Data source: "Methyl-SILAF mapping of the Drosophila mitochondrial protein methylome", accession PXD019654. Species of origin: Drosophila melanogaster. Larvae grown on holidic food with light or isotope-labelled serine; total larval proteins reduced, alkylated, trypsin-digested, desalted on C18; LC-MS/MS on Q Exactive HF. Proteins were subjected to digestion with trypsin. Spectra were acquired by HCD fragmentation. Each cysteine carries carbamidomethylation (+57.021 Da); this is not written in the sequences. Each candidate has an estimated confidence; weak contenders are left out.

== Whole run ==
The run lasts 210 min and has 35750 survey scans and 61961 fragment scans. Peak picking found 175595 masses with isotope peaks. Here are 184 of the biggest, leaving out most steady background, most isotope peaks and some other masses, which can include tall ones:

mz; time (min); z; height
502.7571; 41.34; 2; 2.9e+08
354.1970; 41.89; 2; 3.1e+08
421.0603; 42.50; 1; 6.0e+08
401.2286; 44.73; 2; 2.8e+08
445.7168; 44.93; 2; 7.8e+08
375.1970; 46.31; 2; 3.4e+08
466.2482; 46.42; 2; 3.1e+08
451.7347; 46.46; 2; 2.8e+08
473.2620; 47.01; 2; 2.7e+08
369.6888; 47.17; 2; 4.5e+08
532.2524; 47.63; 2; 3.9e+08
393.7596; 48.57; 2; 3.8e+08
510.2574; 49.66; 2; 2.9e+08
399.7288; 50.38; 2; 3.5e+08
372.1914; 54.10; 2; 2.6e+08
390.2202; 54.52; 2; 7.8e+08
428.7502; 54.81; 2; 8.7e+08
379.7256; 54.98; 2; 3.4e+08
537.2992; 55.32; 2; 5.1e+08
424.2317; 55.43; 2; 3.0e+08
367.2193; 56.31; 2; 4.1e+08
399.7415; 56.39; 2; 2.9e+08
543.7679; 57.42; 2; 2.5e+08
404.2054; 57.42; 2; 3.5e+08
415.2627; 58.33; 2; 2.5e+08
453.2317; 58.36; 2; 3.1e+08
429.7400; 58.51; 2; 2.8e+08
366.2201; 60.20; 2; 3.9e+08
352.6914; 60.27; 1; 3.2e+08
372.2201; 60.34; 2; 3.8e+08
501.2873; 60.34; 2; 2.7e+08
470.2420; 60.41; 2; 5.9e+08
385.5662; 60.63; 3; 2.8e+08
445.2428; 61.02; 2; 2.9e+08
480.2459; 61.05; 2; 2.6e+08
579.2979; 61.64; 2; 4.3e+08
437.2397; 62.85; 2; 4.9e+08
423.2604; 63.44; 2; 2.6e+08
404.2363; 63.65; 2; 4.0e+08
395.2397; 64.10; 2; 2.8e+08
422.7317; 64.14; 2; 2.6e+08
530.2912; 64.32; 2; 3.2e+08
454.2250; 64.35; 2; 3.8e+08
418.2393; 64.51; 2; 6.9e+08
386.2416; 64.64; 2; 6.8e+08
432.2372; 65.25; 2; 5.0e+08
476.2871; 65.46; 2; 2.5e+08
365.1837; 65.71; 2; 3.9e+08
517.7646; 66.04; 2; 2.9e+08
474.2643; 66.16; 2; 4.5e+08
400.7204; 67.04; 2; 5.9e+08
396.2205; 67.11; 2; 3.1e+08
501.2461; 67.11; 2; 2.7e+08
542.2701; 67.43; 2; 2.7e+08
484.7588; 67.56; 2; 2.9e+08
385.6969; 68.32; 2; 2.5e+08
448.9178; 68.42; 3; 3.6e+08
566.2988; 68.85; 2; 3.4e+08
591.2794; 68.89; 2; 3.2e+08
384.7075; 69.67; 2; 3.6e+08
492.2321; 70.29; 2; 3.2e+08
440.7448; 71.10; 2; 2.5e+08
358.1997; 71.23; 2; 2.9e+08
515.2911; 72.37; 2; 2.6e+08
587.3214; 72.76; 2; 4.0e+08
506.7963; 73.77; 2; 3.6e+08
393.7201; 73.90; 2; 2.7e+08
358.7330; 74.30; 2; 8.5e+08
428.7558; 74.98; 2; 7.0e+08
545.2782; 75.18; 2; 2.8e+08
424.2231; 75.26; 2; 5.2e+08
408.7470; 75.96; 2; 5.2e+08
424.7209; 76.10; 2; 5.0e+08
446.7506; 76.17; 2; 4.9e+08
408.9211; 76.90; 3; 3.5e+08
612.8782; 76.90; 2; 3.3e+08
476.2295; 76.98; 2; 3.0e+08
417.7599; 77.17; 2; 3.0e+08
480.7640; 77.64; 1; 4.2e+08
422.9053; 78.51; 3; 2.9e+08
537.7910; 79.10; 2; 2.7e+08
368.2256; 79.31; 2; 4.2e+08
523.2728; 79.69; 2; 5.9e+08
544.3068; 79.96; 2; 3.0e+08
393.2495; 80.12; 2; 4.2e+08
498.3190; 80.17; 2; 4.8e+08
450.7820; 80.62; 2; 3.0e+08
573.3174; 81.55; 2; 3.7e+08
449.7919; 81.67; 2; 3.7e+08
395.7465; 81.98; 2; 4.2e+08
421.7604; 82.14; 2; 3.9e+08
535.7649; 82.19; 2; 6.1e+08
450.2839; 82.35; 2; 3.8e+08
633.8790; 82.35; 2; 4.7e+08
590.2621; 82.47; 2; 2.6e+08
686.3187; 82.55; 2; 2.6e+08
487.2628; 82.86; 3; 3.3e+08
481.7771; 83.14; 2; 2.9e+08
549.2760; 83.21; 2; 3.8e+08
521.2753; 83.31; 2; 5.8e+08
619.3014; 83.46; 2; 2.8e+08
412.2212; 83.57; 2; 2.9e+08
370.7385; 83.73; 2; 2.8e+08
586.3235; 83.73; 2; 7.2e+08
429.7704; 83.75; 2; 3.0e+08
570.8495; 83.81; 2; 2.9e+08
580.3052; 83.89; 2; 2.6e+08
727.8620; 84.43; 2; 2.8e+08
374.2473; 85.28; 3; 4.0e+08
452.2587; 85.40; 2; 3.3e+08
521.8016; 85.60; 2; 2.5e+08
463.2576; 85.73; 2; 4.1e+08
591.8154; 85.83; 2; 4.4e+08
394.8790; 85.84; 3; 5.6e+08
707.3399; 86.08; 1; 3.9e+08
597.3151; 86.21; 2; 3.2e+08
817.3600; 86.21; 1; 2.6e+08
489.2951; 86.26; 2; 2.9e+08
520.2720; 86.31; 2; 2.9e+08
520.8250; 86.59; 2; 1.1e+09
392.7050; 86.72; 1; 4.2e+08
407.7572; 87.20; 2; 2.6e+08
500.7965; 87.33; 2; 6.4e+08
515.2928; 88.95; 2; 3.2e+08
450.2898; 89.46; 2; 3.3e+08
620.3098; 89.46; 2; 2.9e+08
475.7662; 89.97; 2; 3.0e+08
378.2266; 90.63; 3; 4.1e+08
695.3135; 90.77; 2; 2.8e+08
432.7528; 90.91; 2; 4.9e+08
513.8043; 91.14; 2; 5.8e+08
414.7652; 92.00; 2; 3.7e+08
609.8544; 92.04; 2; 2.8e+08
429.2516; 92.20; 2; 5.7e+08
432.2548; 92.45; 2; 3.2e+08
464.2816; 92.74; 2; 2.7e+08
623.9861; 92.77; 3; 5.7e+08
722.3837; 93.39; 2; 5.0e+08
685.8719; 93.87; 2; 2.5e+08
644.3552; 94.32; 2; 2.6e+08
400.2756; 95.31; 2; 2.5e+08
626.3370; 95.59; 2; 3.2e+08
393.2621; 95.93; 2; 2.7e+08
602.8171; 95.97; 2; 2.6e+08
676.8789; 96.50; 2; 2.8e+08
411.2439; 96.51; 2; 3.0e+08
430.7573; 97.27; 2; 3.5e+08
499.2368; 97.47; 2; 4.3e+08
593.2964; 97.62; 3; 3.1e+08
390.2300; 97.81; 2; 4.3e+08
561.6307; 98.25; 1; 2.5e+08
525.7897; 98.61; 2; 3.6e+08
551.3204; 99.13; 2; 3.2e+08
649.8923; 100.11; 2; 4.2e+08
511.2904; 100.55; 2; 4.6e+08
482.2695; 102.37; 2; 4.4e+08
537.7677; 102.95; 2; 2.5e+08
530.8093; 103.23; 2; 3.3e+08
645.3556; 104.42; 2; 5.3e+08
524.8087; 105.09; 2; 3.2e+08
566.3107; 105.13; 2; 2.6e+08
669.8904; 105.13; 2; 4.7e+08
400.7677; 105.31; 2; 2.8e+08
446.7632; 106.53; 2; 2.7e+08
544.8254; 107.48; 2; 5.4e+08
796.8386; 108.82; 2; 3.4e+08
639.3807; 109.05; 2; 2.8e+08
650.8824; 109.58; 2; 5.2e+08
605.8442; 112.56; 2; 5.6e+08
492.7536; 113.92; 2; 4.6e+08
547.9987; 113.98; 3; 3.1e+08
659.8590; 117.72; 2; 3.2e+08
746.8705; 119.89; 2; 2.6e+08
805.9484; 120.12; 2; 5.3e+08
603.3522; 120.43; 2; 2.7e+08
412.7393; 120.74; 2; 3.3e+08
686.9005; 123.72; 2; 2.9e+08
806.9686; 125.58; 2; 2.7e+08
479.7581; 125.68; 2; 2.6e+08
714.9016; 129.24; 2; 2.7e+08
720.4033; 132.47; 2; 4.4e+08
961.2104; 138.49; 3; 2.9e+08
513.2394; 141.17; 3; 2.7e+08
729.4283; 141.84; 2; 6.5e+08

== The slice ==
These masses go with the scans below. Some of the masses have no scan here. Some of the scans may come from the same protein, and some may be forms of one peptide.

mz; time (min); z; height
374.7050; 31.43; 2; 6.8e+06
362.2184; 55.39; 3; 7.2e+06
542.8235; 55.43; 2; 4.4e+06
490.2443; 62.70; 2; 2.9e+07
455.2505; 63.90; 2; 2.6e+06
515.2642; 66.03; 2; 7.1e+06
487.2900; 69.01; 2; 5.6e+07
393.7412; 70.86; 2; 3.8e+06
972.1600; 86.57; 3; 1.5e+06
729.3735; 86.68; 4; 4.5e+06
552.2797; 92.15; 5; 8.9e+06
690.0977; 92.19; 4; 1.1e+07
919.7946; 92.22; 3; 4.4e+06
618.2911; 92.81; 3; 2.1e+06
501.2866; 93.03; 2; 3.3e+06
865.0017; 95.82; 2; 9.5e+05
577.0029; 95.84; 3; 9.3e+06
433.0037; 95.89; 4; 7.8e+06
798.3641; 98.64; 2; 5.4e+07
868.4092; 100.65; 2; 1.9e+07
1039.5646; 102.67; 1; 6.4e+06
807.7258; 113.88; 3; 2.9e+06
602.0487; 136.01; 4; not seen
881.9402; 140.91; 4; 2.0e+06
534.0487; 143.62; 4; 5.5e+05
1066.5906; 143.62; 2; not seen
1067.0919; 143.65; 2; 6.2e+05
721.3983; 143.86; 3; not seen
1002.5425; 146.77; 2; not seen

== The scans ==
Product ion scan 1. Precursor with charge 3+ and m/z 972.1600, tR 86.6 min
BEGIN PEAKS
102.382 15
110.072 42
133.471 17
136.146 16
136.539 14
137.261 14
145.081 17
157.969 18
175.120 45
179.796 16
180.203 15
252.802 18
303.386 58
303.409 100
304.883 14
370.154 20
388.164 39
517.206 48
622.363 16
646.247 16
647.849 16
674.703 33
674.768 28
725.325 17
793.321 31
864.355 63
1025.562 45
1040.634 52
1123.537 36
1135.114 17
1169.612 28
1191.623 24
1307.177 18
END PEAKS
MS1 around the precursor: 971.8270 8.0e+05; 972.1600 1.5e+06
Peptide call: SYHEEFAPPKKPMTDDVTGEPLIRR picked at isotope +1
Conf.: high
Peaks accounted for: 175.120 y1 +R; 1040.634 y9; 1025.562 y18++; 388.164 b3 +SYH; 517.206 b4 +E; 646.247 b5 +E; 793.321 b6 +F; 864.355 b7 +A; 370.154 b3-H2O; 110.072 imm. H

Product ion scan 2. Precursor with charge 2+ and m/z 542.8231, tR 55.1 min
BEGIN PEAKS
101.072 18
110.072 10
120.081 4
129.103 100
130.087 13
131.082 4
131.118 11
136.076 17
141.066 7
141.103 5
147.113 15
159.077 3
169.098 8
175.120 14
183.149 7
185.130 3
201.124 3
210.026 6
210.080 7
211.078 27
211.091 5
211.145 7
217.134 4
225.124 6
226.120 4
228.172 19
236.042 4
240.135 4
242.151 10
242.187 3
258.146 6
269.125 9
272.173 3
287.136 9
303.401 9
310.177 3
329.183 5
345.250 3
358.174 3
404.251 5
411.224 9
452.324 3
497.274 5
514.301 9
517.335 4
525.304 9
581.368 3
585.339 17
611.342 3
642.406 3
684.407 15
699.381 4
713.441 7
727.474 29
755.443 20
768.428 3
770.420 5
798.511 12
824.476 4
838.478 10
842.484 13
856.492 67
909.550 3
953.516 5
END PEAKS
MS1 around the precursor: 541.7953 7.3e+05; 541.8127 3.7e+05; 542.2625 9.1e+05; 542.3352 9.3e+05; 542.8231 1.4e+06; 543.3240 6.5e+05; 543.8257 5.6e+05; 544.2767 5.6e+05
Peptide call: GTQAPLLKEK
Conf.: very high
Peaks accounted for: 147.113 y1 +K; 404.251 y3 +KE; 517.335 y4 +L; 727.474 y6 +PL; 798.511 y7 +A; 159.077 b2 +GT; 287.136 b3 +Q; 358.174 b4 +A; 129.103 y1-H2O; 130.087 y1-NH3; 258.146 y2-H2O; 909.550 y8-NH3; 141.066 b2-H2O; 269.125 b3-H2O; 131.082 a2; 101.072 imm. Q

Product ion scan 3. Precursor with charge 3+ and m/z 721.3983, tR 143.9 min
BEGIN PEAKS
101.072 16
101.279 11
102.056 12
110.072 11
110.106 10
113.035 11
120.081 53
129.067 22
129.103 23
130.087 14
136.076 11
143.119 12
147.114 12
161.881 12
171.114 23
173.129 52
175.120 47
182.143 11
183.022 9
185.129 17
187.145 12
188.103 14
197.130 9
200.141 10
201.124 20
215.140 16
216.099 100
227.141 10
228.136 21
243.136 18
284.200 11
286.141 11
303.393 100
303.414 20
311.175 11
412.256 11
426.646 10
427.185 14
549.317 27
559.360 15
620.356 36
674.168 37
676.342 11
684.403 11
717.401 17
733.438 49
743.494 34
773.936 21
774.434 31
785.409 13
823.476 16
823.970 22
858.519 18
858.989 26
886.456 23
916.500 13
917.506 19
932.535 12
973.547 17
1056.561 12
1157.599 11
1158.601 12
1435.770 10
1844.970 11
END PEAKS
Peptide call: TNLDAVIEFAIDDSLLVRR picked at isotope +2
Conf.: very high
Peaks accounted for: 175.120 y1 +R; 743.494 y6; 858.519 y7 +D; 973.547 y8 +D; 717.401 y12++; 773.936 y13++ +I; 823.476 y14++ +V; 858.989 y15++ +A; 916.500 y16++ +D; 216.099 b2 +TN; 311.175 b3-H2O; 427.185 b4-NH3; 188.103 a2; 284.200 int. AVI; 286.141 int. DAV; 102.056 imm. E; 120.081 imm. F; 774.434 y13++ isotope

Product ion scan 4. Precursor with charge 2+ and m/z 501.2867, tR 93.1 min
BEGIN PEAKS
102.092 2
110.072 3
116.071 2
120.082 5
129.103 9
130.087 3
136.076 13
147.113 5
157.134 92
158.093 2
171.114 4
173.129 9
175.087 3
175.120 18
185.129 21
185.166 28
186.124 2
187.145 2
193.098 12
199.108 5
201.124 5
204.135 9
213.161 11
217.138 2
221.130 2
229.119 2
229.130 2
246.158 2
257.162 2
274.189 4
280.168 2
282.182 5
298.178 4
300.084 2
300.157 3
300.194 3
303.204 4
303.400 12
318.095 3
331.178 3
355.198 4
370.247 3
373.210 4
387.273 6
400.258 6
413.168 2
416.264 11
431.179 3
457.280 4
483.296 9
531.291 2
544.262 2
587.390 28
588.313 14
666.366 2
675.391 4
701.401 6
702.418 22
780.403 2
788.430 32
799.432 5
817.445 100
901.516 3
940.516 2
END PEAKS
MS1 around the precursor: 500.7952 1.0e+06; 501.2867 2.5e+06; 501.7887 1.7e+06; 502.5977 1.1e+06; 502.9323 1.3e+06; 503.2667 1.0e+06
Peptide call: AIDDSLLVR
Conf.: very high
Peaks accounted for: 175.120 y1 +R; 274.189 y2 +V; 387.273 y3 +L; 587.390 y5 +SL; 702.418 y6 +D; 817.445 y7 +D; 185.129 b2 +AI; 300.157 b3 +D; 158.093 y1-NH3; 257.162 y2-NH3; 370.247 y3-NH3; 799.432 y7-H2O; 157.134 a2; 173.129 int. SL-CO; 185.166 int. LV-CO; 201.124 int. SL; 213.161 int. LV; 229.119 int. ID; 300.084 int. DDS-H2O; 318.095 int. DDS; 431.179 int. IDDS

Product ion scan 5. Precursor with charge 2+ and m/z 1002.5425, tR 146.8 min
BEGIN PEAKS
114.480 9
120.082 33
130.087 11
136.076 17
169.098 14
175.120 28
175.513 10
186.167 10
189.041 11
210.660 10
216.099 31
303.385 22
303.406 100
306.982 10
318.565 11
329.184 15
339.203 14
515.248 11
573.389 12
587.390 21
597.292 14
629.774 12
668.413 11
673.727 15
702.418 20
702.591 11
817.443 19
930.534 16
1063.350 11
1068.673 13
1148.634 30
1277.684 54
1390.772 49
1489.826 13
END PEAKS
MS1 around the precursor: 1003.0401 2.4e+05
Against scan 4, the neutral mass is about 1002.51 Da heavier. Recurring here: scan 4's y1, y5, y6 and y7.
Peptide call: TNLDAVIEFAIDDSLLVR
Conf.: very high
Peaks accounted for: 175.120 y1 +R; 587.390 y5; 702.418 y6 +D; 817.443 y7 +D; 930.534 y8 +I; 1148.634 y10 +FA; 1277.684 y11 +E; 1390.772 y12 +I; 1489.826 y13 +V; 216.099 b2 +TN; 329.184 b3 +L; 515.248 b5 +DA; 597.292 b6-NH3; 120.082 imm. F

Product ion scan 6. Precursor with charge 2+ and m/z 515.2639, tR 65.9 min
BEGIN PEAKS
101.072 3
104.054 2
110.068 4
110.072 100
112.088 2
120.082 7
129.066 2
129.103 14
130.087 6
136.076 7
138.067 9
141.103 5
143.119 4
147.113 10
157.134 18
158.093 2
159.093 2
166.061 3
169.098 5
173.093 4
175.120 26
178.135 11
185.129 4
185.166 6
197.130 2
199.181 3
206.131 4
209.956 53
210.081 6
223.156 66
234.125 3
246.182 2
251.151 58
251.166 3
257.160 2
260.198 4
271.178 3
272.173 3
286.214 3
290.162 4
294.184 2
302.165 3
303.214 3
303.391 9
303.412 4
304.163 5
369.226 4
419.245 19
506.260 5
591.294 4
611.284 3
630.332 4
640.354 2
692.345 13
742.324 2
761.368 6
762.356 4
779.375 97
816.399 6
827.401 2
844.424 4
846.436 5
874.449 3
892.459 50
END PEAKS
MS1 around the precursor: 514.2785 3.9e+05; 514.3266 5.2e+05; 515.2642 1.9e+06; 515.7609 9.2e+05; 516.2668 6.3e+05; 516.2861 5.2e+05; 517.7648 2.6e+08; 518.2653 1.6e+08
Peptide call: HLSTGDMLR
Conf.: very high
Peaks accounted for: 175.120 y1 +R; 419.245 y3 +ML; 591.294 y5 +GD; 692.345 y6 +T; 779.375 y7 +S; 892.459 y8 +L; 251.151 b2 +HL; 611.284 b6; 742.324 b7 +M; 158.093 y1-NH3; 271.178 y2-NH3; 761.368 y7-H2O; 874.449 y8-H2O; 223.156 a2; 506.260 prec-H2O++; 104.054 imm. M; 110.072 imm. H; 112.088 imm. R-NH3

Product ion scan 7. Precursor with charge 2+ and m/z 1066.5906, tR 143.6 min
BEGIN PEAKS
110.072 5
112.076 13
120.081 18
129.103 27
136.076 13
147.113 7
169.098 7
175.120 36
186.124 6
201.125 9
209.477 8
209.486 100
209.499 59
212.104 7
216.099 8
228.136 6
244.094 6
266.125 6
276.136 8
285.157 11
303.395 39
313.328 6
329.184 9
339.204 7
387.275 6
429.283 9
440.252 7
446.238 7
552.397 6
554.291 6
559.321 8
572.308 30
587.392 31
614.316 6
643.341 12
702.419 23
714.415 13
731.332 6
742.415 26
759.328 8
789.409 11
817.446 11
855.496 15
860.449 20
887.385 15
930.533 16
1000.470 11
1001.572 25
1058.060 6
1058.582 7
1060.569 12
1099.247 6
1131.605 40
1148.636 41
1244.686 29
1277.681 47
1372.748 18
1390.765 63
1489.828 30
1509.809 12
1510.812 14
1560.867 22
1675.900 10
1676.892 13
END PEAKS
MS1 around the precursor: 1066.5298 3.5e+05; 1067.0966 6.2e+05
Against scan 5, this peptide measures about 128.10 Da heavier. Recurring here: scan 5's y5, y6, y7, y8, y10, y11, y12 and y13. Moved by the same mass: scan 5's b5 to 643.341 (b6 here).
Peptide call: KTNLDAVIEFAIDDSLLVR
Conf.: very high
Peaks accounted for: 175.120 y1 +R; 387.275 y3 +LV; 587.392 y5 +SL; 702.419 y6 +D; 817.446 y7 +D; 930.533 y8 +I; 1001.572 y9 +A; 1148.636 y10 +F; 1277.681 y11 +E; 1390.765 y12 +I; 1489.828 y13 +V; 1560.867 y14 +A; 1675.900 y15 +D; 572.308 b5; 643.341 b6 +A; 742.415 b7 +V; 855.496 b8 +I; 1131.605 b10 +EF; 1372.748 y12-H2O; 440.252 b4-NH3; 554.291 b5-H2O; 714.415 a7; 201.125 int. SL; 216.099 int. TN; 228.136 int. NL; 329.184 int. TNL; 120.081 imm. F; 1676.892 y15 isotope

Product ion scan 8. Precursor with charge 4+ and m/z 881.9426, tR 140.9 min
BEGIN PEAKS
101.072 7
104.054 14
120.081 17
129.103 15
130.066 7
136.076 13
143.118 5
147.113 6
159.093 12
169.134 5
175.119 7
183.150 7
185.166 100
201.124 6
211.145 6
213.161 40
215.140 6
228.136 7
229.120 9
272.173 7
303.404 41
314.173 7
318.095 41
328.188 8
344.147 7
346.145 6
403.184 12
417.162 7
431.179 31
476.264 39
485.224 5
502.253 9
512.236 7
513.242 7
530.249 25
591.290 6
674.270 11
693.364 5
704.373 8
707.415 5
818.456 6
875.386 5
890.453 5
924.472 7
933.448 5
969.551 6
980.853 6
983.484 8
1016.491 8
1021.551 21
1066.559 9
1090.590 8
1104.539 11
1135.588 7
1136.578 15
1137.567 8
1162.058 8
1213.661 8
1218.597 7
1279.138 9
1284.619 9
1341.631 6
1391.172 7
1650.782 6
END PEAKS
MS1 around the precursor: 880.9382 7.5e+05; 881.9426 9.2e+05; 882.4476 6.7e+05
Peptide call: LVSDDLVVDMIDSNLDKPECKN[Deamidated]GFLLDGFPR picked at isotope +2
Conf.: high
Peaks accounted for: 175.119 y1 +R; 272.173 y2 +P; 476.264 y4 +GF; 591.290 y5 +D; 704.373 y6 +L; 1021.551 y9 +GFL; 1136.578 y10 +N[Deamidated]; 1650.782 y14; 1104.539 y19++; 1162.058 y20++ +D; 1218.597 y21++ +I; 1341.631 y23++ +DM; 1391.172 y24++ +V; 213.161 b2 +LV; 530.249 b5 +SDD; 1016.491 b27+++; 512.236 b5-H2O; 185.166 a2; 502.253 a5; 201.124 int. DL-CO; 228.136 int. NL; 229.120 int. DL; 314.173 int. VVD; 318.095 int. SDD; 328.188 int. DLV; 344.147 int. DDL; 346.145 int. VDM; 417.162 int. VSDD; 431.179 int. SDDL; 104.054 imm. M; 120.081 imm. F; 513.242 b5-H2O isotope

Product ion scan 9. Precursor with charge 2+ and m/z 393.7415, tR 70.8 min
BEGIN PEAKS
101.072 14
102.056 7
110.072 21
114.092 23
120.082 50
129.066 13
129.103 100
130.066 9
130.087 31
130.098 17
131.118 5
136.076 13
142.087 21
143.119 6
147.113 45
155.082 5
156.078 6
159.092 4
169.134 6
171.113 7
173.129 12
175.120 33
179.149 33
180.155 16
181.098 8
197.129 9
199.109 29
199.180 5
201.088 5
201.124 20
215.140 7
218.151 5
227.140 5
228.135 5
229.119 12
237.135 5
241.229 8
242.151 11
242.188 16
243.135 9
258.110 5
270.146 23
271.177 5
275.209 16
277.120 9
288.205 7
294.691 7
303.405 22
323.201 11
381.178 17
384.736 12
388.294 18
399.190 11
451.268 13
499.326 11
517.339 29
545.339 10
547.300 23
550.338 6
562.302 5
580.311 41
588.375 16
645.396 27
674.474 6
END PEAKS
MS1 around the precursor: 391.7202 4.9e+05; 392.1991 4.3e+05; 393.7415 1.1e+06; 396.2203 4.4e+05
Peptide call: [Formyl]-LGAELKK
Conf.: high
Peaks accounted for: 147.113 y1 +K; 275.209 y2 +K; 388.294 y3 +L; 517.339 y4 +E; 588.375 y5 +A; 294.691 y5++; 645.396 y6 +G; 323.201 y6++; 142.087 b1 +[Formyl]-L; 199.109 b2 +G; 270.146 b3 +A; 399.190 b4 +E; 129.103 y1-H2O; 130.087 y1-NH3; 499.326 y4-H2O; 181.098 b2-H2O; 381.178 b4-H2O; 114.092 a1; 171.113 a2; 242.151 a3; 384.736 prec-H2O++; 258.110 int. GAE; 102.056 imm. E

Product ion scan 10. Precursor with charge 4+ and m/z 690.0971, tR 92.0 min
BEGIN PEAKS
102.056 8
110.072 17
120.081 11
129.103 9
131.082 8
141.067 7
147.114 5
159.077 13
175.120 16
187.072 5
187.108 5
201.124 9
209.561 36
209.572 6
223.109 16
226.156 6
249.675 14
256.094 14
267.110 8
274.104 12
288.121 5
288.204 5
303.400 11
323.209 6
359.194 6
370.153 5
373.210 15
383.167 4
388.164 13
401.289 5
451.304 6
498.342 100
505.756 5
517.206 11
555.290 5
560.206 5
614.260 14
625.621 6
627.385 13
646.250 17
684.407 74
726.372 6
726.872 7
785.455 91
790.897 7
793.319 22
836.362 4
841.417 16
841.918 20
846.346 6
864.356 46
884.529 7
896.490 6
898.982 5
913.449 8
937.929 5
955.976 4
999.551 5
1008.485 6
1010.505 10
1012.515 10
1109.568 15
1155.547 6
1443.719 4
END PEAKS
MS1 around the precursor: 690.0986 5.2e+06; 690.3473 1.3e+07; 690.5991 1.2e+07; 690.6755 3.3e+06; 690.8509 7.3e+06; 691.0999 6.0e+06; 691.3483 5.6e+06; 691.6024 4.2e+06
Peptide call: SYHEEFAPPKKPMTDDVTGEPLIR
Conf.: very high
Peaks accounted for: 175.120 y1 +R; 288.204 y2 +I; 401.289 y3 +L; 498.342 y4 +P; 249.675 y4++; 627.385 y5 +E; 684.407 y6 +G; 785.455 y7 +T; 884.529 y8 +V; 999.551 y9 +D; 1443.719 y13; 898.982 y16++ +PKK; 388.164 b3 +SYH; 517.206 b4 +E; 646.250 b5 +E; 793.319 b6 +F; 864.356 b7 +A; 370.153 b3-H2O; 846.346 b7-H2O; 223.109 a2; 836.362 a7; 131.082 int. TG-CO; 141.067 int. TG-H2O; 159.077 int. TG; 187.072 int. GE; 201.124 int. VT; 226.156 int. PK; 267.110 int. HE; 288.121 int. TGE; 323.209 int. PPK; 451.304 int. PPKK; 560.206 int. PMTDD; 102.056 imm. E; 110.072 imm. H; 120.081 imm. F

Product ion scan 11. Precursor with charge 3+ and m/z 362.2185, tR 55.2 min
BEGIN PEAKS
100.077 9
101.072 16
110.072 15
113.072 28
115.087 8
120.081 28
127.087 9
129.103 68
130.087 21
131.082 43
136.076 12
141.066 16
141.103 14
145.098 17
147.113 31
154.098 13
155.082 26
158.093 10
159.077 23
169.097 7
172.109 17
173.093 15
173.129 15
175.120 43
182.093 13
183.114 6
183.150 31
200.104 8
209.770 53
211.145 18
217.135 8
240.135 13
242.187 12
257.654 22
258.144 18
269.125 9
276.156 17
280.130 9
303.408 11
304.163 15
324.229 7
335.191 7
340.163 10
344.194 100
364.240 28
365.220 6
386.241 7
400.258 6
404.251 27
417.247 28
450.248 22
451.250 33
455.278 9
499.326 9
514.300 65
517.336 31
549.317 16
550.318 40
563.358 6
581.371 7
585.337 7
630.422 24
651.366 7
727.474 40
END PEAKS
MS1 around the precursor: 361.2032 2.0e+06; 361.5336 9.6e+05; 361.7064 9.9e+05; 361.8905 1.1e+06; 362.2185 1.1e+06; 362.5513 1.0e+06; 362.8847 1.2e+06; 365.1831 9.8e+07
The same neutral mass as scan 2, in a different charge state and at about the same time. Recurring here: scan 2's b2, y1, y3, y4 and y6.
Peptide call: GTQAPLLKEK
Conf.: very high
Peaks accounted for: 147.113 y1 +K; 276.156 y2 +E; 404.251 y3 +K; 517.336 y4 +L; 630.422 y5 +L; 727.474 y6 +P; 364.240 y6++; 159.077 b2 +GT; 129.103 y1-H2O; 130.087 y1-NH3; 258.144 y2-H2O; 386.241 y3-H2O; 499.326 y4-H2O; 455.278 y8-NH3++; 141.066 b2-H2O; 269.125 b3-H2O; 340.163 b4-H2O; 131.082 a2; 324.229 int. PLL; 581.371 int. PLLKE; 101.072 imm. Q

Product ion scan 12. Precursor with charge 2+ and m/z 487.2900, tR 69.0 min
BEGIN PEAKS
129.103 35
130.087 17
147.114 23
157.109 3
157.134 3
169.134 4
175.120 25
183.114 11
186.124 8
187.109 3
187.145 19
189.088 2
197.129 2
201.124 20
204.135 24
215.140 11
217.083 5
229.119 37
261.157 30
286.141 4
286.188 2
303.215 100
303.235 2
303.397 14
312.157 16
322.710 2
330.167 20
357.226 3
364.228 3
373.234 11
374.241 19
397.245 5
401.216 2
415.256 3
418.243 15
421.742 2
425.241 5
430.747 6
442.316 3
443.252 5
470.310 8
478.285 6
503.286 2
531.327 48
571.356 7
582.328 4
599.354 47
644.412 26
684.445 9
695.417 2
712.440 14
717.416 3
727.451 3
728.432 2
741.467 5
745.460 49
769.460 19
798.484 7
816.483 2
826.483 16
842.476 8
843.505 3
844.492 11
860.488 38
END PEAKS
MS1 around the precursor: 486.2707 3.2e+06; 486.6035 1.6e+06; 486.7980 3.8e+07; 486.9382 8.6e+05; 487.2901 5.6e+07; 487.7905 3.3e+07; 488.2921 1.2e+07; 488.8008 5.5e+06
Peptide call: LDTLLDKR
Conf.: very high
Peaks accounted for: 175.120 y1 +R; 303.215 y2 +K; 418.243 y3 +D; 531.327 y4 +L; 644.412 y5 +L; 322.710 y5++; 745.460 y6 +T; 373.234 y6++; 860.488 y7 +D; 430.747 y7++; 229.119 b2 +LD; 330.167 b3 +T; 443.252 b4 +L; 157.109 y1-H2O; 286.188 y2-NH3; 401.216 y3-NH3; 727.451 y6-H2O; 728.432 y6-NH3; 364.228 y6-H2O++; 842.476 y7-H2O; 421.742 y7-H2O++; 312.157 b3-H2O; 425.241 b4-H2O; 201.124 a2; 415.256 a4; 478.285 prec-H2O++; 187.145 int. TL-CO; 189.088 int. DT-CO; 197.129 int. TL-H2O; 215.140 int. TL; 217.083 int. DT

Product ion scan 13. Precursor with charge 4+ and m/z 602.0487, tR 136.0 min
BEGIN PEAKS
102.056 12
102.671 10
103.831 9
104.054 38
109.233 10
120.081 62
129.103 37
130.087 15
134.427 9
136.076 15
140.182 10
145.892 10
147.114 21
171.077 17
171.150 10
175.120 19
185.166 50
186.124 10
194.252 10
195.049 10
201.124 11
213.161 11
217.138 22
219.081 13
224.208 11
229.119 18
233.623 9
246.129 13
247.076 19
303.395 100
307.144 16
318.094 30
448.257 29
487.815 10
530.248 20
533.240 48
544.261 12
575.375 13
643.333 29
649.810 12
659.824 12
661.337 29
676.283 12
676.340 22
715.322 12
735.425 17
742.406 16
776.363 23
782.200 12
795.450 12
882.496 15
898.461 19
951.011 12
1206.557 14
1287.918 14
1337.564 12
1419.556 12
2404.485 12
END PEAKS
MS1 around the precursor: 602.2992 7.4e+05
Peptide call: LVSDDLVVDMIDSNLDKPECK
Conf.: very high
Peaks accounted for: 147.114 y1 +K; 307.144 y2 +C; 533.240 y4 +PE; 661.337 y5 +K; 776.363 y6 +D; 659.824 y11++; 213.161 b2 +LV; 530.248 b5 +SDD; 643.333 b6 +L; 742.406 b7 +V; 129.103 y1-H2O; 130.087 y1-NH3; 185.166 a2; 318.094 int. SDD; 102.056 imm. E; 104.054 imm. M

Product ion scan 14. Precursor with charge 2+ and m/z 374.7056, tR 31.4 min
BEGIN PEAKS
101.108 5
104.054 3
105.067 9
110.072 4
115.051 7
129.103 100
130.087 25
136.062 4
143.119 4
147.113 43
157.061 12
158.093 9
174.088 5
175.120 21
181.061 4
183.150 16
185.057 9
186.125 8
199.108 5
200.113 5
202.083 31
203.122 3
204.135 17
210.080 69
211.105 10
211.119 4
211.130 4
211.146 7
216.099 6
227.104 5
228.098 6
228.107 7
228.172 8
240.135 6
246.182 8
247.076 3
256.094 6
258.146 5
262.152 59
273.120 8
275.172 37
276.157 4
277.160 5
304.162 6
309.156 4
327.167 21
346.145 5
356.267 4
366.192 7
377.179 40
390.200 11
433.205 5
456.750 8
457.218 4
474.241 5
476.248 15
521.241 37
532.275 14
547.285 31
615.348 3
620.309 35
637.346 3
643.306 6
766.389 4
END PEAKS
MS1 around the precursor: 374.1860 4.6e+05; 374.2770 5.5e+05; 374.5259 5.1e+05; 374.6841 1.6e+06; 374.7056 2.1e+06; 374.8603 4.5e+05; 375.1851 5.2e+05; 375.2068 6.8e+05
Peptide call: KVMDAGK
Conf.: very high
Peaks accounted for: 147.113 y1 +K; 204.135 y2 +G; 275.172 y3 +A; 390.200 y4 +D; 521.241 y5 +M; 620.309 y6 +V; 228.172 b2 +KV; 474.241 b4 +MD; 129.103 y1-H2O; 130.087 y1-NH3; 186.125 y2-H2O; 258.146 y3-NH3; 211.146 b2-NH3; 457.218 b4-NH3; 101.108 a1; 366.192 prec-NH3++; 346.145 int. VMD; 104.054 imm. M
Looks chimeric with: SNAVDSR (2+, m/z 374.68): 175.120 y1; 202.083 b2; 262.152 y2; 273.120 b3; 377.179 y3; 476.248 y4; 547.285 y5

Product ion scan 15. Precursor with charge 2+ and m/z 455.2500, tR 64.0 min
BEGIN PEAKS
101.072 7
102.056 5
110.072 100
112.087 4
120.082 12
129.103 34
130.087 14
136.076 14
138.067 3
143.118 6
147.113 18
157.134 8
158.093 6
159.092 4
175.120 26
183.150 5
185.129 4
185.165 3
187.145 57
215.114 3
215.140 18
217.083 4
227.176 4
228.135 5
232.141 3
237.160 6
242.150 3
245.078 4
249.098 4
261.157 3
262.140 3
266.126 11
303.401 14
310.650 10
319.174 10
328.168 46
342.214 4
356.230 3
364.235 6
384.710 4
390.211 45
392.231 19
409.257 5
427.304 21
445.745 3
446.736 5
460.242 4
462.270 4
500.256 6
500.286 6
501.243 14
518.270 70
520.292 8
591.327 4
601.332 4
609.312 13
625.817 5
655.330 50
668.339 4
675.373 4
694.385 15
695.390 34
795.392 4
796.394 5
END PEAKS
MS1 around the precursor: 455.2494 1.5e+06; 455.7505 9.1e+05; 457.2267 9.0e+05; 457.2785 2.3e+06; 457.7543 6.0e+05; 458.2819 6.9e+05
Peptide call: [Formyl]-LIHQASGR
Conf.: high
Peaks accounted for: 175.120 y1 +R; 232.141 y2 +G; 319.174 y3 +S; 390.211 y4 +A; 518.270 y5 +Q; 655.330 y6 +H; 328.168 y6++; 384.710 y7++ +I; 392.231 b3 +[Formyl]-LIH; 520.292 b4 +Q; 591.327 b5 +A; 158.093 y1-NH3; 215.114 y2-NH3; 500.256 y5-H2O; 501.243 y5-NH3; 237.160 b2-H2O; 227.176 a2; 364.235 a3; 446.736 prec-NH3++; 266.126 int. HQ; 101.072 imm. Q; 110.072 imm. H; 112.087 imm. R-NH3

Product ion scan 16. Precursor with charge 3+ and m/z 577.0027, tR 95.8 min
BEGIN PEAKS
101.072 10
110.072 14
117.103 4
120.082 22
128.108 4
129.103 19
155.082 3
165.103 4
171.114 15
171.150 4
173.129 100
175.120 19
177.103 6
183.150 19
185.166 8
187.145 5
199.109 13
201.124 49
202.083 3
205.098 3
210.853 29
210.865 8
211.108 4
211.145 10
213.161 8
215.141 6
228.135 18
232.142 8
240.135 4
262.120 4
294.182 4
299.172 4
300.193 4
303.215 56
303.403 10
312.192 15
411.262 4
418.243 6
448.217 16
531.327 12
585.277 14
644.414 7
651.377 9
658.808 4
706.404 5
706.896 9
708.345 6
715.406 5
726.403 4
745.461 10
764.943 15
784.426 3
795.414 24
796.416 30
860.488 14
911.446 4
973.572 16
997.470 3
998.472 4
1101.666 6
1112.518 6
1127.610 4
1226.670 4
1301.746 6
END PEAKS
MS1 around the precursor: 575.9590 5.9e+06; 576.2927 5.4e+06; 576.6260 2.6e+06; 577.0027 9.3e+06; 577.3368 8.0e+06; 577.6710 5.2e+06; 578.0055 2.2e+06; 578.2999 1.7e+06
Against scan 12, the neutral mass is about 755.42 Da heavier. The peaks in common include that scan's y1, y2, y3, y4, y5, y6 and y7.
Peptide call: TVVQAEKLDTLLDKR
Conf.: very high
Peaks accounted for: 175.120 y1 +R; 303.215 y2 +K; 418.243 y3 +D; 531.327 y4 +L; 644.414 y5 +L; 745.461 y6 +T; 860.488 y7 +D; 973.572 y8 +L; 1101.666 y9 +K; 1301.746 y11 +AE; 651.377 y11++; 715.406 y12++ +Q; 764.943 y13++ +V; 201.124 b2 +TV; 300.193 b3 +V; 706.404 y12-H2O++; 706.896 y12-NH3++; 173.129 a2; 187.145 int. TL-CO; 215.141 int. TL; 228.135 int. VQ; 299.172 int. VQA; 101.072 imm. Q
Looks chimeric with: TPIVGFNSDPLHSEGR (3+, m/z 575.96): 199.109 b2; 232.142 y2; 312.192 b3; 411.262 b4; 448.217 y4; 585.277 y5; 795.414 y7; 997.470 y9

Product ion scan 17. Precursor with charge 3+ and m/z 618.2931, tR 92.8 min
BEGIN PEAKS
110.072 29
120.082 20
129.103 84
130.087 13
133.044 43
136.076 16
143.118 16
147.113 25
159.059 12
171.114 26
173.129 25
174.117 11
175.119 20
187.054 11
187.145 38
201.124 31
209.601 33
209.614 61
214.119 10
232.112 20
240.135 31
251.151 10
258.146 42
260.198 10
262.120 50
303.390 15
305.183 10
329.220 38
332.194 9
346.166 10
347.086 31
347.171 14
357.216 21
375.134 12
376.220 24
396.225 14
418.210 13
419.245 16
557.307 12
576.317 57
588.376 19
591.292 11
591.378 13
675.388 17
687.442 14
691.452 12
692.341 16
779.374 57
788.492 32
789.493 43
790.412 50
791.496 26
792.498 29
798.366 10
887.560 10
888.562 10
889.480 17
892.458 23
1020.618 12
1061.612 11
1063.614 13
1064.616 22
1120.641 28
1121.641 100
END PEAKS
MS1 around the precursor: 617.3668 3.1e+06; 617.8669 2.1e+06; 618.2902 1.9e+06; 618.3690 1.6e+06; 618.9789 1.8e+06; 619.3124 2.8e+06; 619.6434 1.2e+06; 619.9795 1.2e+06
Relative to scan 6, this peptide measures about 823.34 Da heavier. Recurring here: scan 6's y1, y3, y5, y6, y7 and y8.
Peptide call: EKFCVCHLSTGDMLR
Conf.: very high
Peaks accounted for: 175.119 y1 +R; 419.245 y3 +ML; 591.292 y5 +GD; 692.341 y6 +T; 779.374 y7 +S; 892.458 y8 +L; 798.366 y13++; 258.146 b2 +EK; 240.135 b2-H2O; 110.072 imm. H; 120.082 imm. F; 133.044 imm. C(cam)

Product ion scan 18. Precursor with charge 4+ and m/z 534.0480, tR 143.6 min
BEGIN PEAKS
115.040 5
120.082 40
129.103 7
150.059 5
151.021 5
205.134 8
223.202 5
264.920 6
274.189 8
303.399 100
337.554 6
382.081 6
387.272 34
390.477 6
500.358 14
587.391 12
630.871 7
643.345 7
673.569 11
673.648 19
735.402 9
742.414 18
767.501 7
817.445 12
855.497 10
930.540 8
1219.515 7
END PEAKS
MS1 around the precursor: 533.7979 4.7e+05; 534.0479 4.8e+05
Peptide call: KTNLDAVIEFAIDDSLLVR picked at isotope +1
Conf.: very high
Peaks accounted for: 274.189 y2 +VR; 387.272 y3 +L; 500.358 y4 +L; 587.391 y5 +S; 817.445 y7 +DD; 643.345 b6; 742.414 b7 +V; 855.497 b8 +I; 120.082 imm. F

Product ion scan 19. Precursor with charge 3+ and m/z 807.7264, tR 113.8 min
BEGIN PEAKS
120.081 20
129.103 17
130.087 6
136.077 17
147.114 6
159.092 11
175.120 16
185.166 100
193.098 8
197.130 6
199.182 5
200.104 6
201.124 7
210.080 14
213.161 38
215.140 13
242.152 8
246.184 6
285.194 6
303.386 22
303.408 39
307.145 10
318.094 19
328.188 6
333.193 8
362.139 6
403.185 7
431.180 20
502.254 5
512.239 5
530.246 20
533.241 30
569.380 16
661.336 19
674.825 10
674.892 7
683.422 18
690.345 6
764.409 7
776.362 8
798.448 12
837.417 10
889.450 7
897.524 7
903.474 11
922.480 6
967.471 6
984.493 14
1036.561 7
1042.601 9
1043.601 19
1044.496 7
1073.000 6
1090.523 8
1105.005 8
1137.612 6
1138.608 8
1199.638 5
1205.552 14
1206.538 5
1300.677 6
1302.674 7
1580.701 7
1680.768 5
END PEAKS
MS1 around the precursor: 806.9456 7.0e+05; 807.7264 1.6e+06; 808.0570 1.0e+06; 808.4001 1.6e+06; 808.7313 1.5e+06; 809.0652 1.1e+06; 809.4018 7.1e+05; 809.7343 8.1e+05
Compared with scan 13, the neutral mass is about 15.99 Da heavier. Shared peaks include scan 13's b2, b5, y1, y2, y4, y5 and y6.
Peptide call: LVSDDLVVDM[Oxidation]IDSNLDKPECK
Conf.: very high
Peaks accounted for: 147.114 y1 +K; 307.145 y2 +C; 533.241 y4 +PE; 661.336 y5 +K; 776.362 y6 +D; 889.450 y7 +L; 502.254 y8++ +N; 1090.523 y9 +S; 1205.552 y10 +D; 1580.701 y13 +DM[Oxidation]I; 1105.005 y19++; 213.161 b2 +LV; 530.246 b5 +SDD; 129.103 y1-H2O; 130.087 y1-NH3; 512.239 b5-H2O; 984.493 b18-H2O++; 185.166 a2; 318.094 int. SDD; 328.188 int. DLV; 362.139 int. VDM[Oxidation]; 431.180 int. SDDL

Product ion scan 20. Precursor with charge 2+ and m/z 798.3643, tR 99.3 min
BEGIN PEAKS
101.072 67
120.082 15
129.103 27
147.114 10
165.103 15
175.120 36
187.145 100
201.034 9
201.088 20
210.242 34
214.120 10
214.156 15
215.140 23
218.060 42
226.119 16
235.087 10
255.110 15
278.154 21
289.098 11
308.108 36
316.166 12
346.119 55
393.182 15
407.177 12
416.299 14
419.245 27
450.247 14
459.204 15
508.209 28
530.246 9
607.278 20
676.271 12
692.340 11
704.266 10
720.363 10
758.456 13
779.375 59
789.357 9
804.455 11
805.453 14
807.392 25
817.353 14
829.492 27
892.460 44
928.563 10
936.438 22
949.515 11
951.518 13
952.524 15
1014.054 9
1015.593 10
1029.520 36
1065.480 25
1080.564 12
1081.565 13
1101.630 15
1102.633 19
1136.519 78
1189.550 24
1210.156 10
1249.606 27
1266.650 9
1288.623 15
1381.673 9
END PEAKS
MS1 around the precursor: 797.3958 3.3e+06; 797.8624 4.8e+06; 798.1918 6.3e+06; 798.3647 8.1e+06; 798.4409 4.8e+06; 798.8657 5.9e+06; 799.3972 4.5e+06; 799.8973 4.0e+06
Against scan 17, this peptide measures about 257.14 Da lighter. The peaks in common include scan 17's y1, y3, y6, y7 and y8.
Peptide call: FCVCHLSTGDMLR
Conf.: very high
Peaks accounted for: 175.120 y1 +R; 419.245 y3 +ML; 692.340 y6 +TGD; 779.375 y7 +S; 892.460 y8 +L; 1029.520 y9 +H; 1189.550 y10 +C; 1288.623 y11 +V; 308.108 b2 +FC; 407.177 b3 +V; 704.266 b5 +CH; 817.353 b6 +L; 676.271 a5; 789.357 prec-H2O++; 120.082 imm. F
Looks chimeric with: GCQIAEESLVDDMK (2+, m/z 797.86): 147.114 y1; 218.060 b2; 278.154 y2; 346.119 b3; 393.182 y3; 459.204 b4; 508.209 y4; 530.246 b5; 607.278 y5; 720.363 y6; 807.392 y7; 936.438 y8; 1065.480 y9; 1136.519 y10; 1249.606 y11

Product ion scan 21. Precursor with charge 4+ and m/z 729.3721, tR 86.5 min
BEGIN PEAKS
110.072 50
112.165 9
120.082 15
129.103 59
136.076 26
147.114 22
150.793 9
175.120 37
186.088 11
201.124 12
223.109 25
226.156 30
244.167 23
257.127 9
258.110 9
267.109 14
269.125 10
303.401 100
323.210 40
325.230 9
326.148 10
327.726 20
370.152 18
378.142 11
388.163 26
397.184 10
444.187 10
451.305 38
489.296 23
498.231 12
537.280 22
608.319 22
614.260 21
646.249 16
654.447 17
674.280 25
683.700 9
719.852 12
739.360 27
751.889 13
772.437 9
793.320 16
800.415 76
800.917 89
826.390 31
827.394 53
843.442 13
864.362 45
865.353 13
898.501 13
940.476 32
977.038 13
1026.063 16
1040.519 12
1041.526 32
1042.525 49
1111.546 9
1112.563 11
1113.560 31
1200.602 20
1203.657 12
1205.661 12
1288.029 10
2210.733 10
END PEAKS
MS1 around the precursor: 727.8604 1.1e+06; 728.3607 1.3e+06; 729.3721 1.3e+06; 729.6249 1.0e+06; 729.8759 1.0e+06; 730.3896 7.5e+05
Peptide call: SYHEEFAPPKKPMTDDVTGEPLIRR picked at isotope +1
Conf.: high
Peaks accounted for: 175.120 y1 +R; 654.447 y5; 327.726 y5++; 751.889 y13++; 800.415 y14++ +P; 977.038 y17++ +PKK; 388.163 b3 +SYH; 646.249 b5 +EE; 793.320 b6 +F; 864.362 b7 +A; 370.152 b3-H2O; 223.109 a2; 323.210 int. PPK; 451.305 int. PPKK; 110.072 imm. H; 120.082 imm. F; 136.076 imm. Y; 800.917 y14++ isotope

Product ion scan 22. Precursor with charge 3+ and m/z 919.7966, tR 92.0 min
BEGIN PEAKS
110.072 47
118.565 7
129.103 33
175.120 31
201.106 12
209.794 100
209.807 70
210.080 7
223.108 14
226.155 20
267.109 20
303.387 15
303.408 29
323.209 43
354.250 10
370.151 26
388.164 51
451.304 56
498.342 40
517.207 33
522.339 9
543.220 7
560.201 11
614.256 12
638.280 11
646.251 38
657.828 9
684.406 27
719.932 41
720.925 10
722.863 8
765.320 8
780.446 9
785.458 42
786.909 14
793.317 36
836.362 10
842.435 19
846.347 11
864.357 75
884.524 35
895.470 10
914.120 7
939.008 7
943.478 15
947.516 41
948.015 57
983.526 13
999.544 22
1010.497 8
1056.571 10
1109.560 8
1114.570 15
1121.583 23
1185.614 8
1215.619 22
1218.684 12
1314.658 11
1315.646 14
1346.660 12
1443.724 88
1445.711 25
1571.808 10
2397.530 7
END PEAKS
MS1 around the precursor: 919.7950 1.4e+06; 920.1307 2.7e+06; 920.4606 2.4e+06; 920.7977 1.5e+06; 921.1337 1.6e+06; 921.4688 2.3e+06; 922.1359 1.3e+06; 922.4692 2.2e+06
The same neutral mass as scan 10, at another charge and at about the same time. Recurring here: that scan's b7, y1, y4, y6, y7, y8, y9 and y13.
Peptide call: SYHEEFAPPKKPMTDDVTGEPLIR
Conf.: very high
Peaks accounted for: 175.120 y1 +R; 498.342 y4 +PLI; 684.406 y6 +GE; 785.458 y7 +T; 884.524 y8 +V; 999.544 y9 +D; 1114.570 y10 +D; 1215.619 y11 +T; 1346.660 y12 +M; 1443.724 y13 +P; 1571.808 y14 +K; 947.516 y17++ +PPK; 1056.571 y19++ +FA; 1185.614 y21++ +EE; 388.164 b3 +SYH; 517.207 b4 +E; 646.251 b5 +E; 793.317 b6 +F; 864.357 b7 +A; 1314.658 b11; 657.828 b11++; 939.008 y17-NH3++; 370.151 b3-H2O; 846.347 b7-H2O; 223.108 a2; 765.320 a6; 836.362 a7; 914.120 prec-NH3+++; 226.155 int. PK; 267.109 int. HE; 323.209 int. PPK; 354.250 int. PKK; 451.304 int. PPKK; 543.220 int. HEEF; 560.201 int. PMTDD; 110.072 imm. H; 948.015 y17++ isotope

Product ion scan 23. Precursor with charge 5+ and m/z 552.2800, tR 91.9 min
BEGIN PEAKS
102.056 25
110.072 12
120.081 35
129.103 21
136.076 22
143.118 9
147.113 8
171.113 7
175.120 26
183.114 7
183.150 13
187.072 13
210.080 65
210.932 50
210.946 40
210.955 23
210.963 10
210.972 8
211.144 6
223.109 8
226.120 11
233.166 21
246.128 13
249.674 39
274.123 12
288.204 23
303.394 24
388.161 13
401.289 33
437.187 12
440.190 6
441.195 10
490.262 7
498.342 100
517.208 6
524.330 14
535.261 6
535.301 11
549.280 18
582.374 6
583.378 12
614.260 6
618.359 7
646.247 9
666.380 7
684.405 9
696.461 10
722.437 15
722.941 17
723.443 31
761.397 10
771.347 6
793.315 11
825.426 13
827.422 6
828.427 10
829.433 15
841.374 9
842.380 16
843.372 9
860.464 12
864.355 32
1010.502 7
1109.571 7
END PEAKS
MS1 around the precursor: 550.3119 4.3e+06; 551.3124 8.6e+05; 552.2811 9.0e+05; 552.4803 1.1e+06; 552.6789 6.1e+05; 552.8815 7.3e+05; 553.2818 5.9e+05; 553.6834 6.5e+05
Same neutral mass as scan 10, in a different charge state and at about the same time. The peaks in common include that scan's b6, b7, y1, y2, y3, y4, y4++ and y6.
Peptide call: SYHEEFAPPKKPMTDDVTGEPLIR
Conf.: high
Peaks accounted for: 175.120 y1 +R; 288.204 y2 +I; 401.289 y3 +L; 498.342 y4 +P; 249.674 y4++; 684.405 y6 +GE; 388.161 b3 +SYH; 517.208 b4 +E; 646.247 b5 +E; 793.315 b6 +F; 864.355 b7 +A; 549.280 y10-NH3++; 223.109 a2; 102.056 imm. E; 110.072 imm. H; 120.081 imm. F; 136.076 imm. Y

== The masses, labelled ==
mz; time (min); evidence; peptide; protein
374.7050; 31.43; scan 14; KVMDAGK; Ak2
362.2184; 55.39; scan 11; GTQAPLLKEK; Ak2
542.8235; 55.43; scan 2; GTQAPLLKEK; Ak2
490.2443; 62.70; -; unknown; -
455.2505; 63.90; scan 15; [Formyl]-LIHQASGR; Ak2
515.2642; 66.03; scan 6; HLSTGDMLR; Ak2
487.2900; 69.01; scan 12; LDTLLDKR; Ak2
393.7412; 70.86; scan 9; [Formyl]-LGAELKK; Ak2
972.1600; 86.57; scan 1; SYHEEFAPPKKPMTDDVTGEPLIRR picked at isotope +1; Ak2
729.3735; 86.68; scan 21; SYHEEFAPPKKPMTDDVTGEPLIRR picked at isotope +1; Ak2
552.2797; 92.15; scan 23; SYHEEFAPPKKPMTDDVTGEPLIR; Ak2
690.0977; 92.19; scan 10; SYHEEFAPPKKPMTDDVTGEPLIR; Ak2
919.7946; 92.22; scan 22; SYHEEFAPPKKPMTDDVTGEPLIR; Ak2
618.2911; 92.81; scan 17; EKFCVCHLSTGDMLR; Ak2
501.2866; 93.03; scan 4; AIDDSLLVR; Ak2
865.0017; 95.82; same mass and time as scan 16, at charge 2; TVVQAEKLDTLLDKR; Ak2
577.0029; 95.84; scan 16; TVVQAEKLDTLLDKR; Ak2
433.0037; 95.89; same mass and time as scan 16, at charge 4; TVVQAEKLDTLLDKR; Ak2
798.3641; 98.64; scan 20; FCVCHLSTGDMLR; Ak2
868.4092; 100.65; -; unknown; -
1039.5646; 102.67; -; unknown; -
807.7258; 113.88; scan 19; LVSDDLVVDM[Oxidation]IDSNLDKPECK; Ak2
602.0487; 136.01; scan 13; LVSDDLVVDMIDSNLDKPECK; Ak2
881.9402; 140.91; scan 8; LVSDDLVVDMIDSNLDKPECKN[Deamidated]GFLLDGFPR picked at isotope +2; Ak2
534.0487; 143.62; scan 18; KTNLDAVIEFAIDDSLLVR picked at isotope +1; Ak2
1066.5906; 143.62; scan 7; KTNLDAVIEFAIDDSLLVR; Ak2
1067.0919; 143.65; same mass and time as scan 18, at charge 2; KTNLDAVIEFAIDDSLLVR picked at isotope +1; Ak2
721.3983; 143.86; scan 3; TNLDAVIEFAIDDSLLVRR picked at isotope +2; Ak2
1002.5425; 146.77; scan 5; TNLDAVIEFAIDDSLLVR; Ak2

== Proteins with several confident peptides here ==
- Scans 1, 2, 3, 4, 5, 6, 7, 8, 9, 10, 11, 12, 13, 14, 15, 16, 17, 18, 19, 20, 21, 22 and 23: 17 peptides of Adenylate kinase 2 (Ak2, Q9U915). These scans cover residues 32-54, 63-141 and 146-178 of its 240 residues.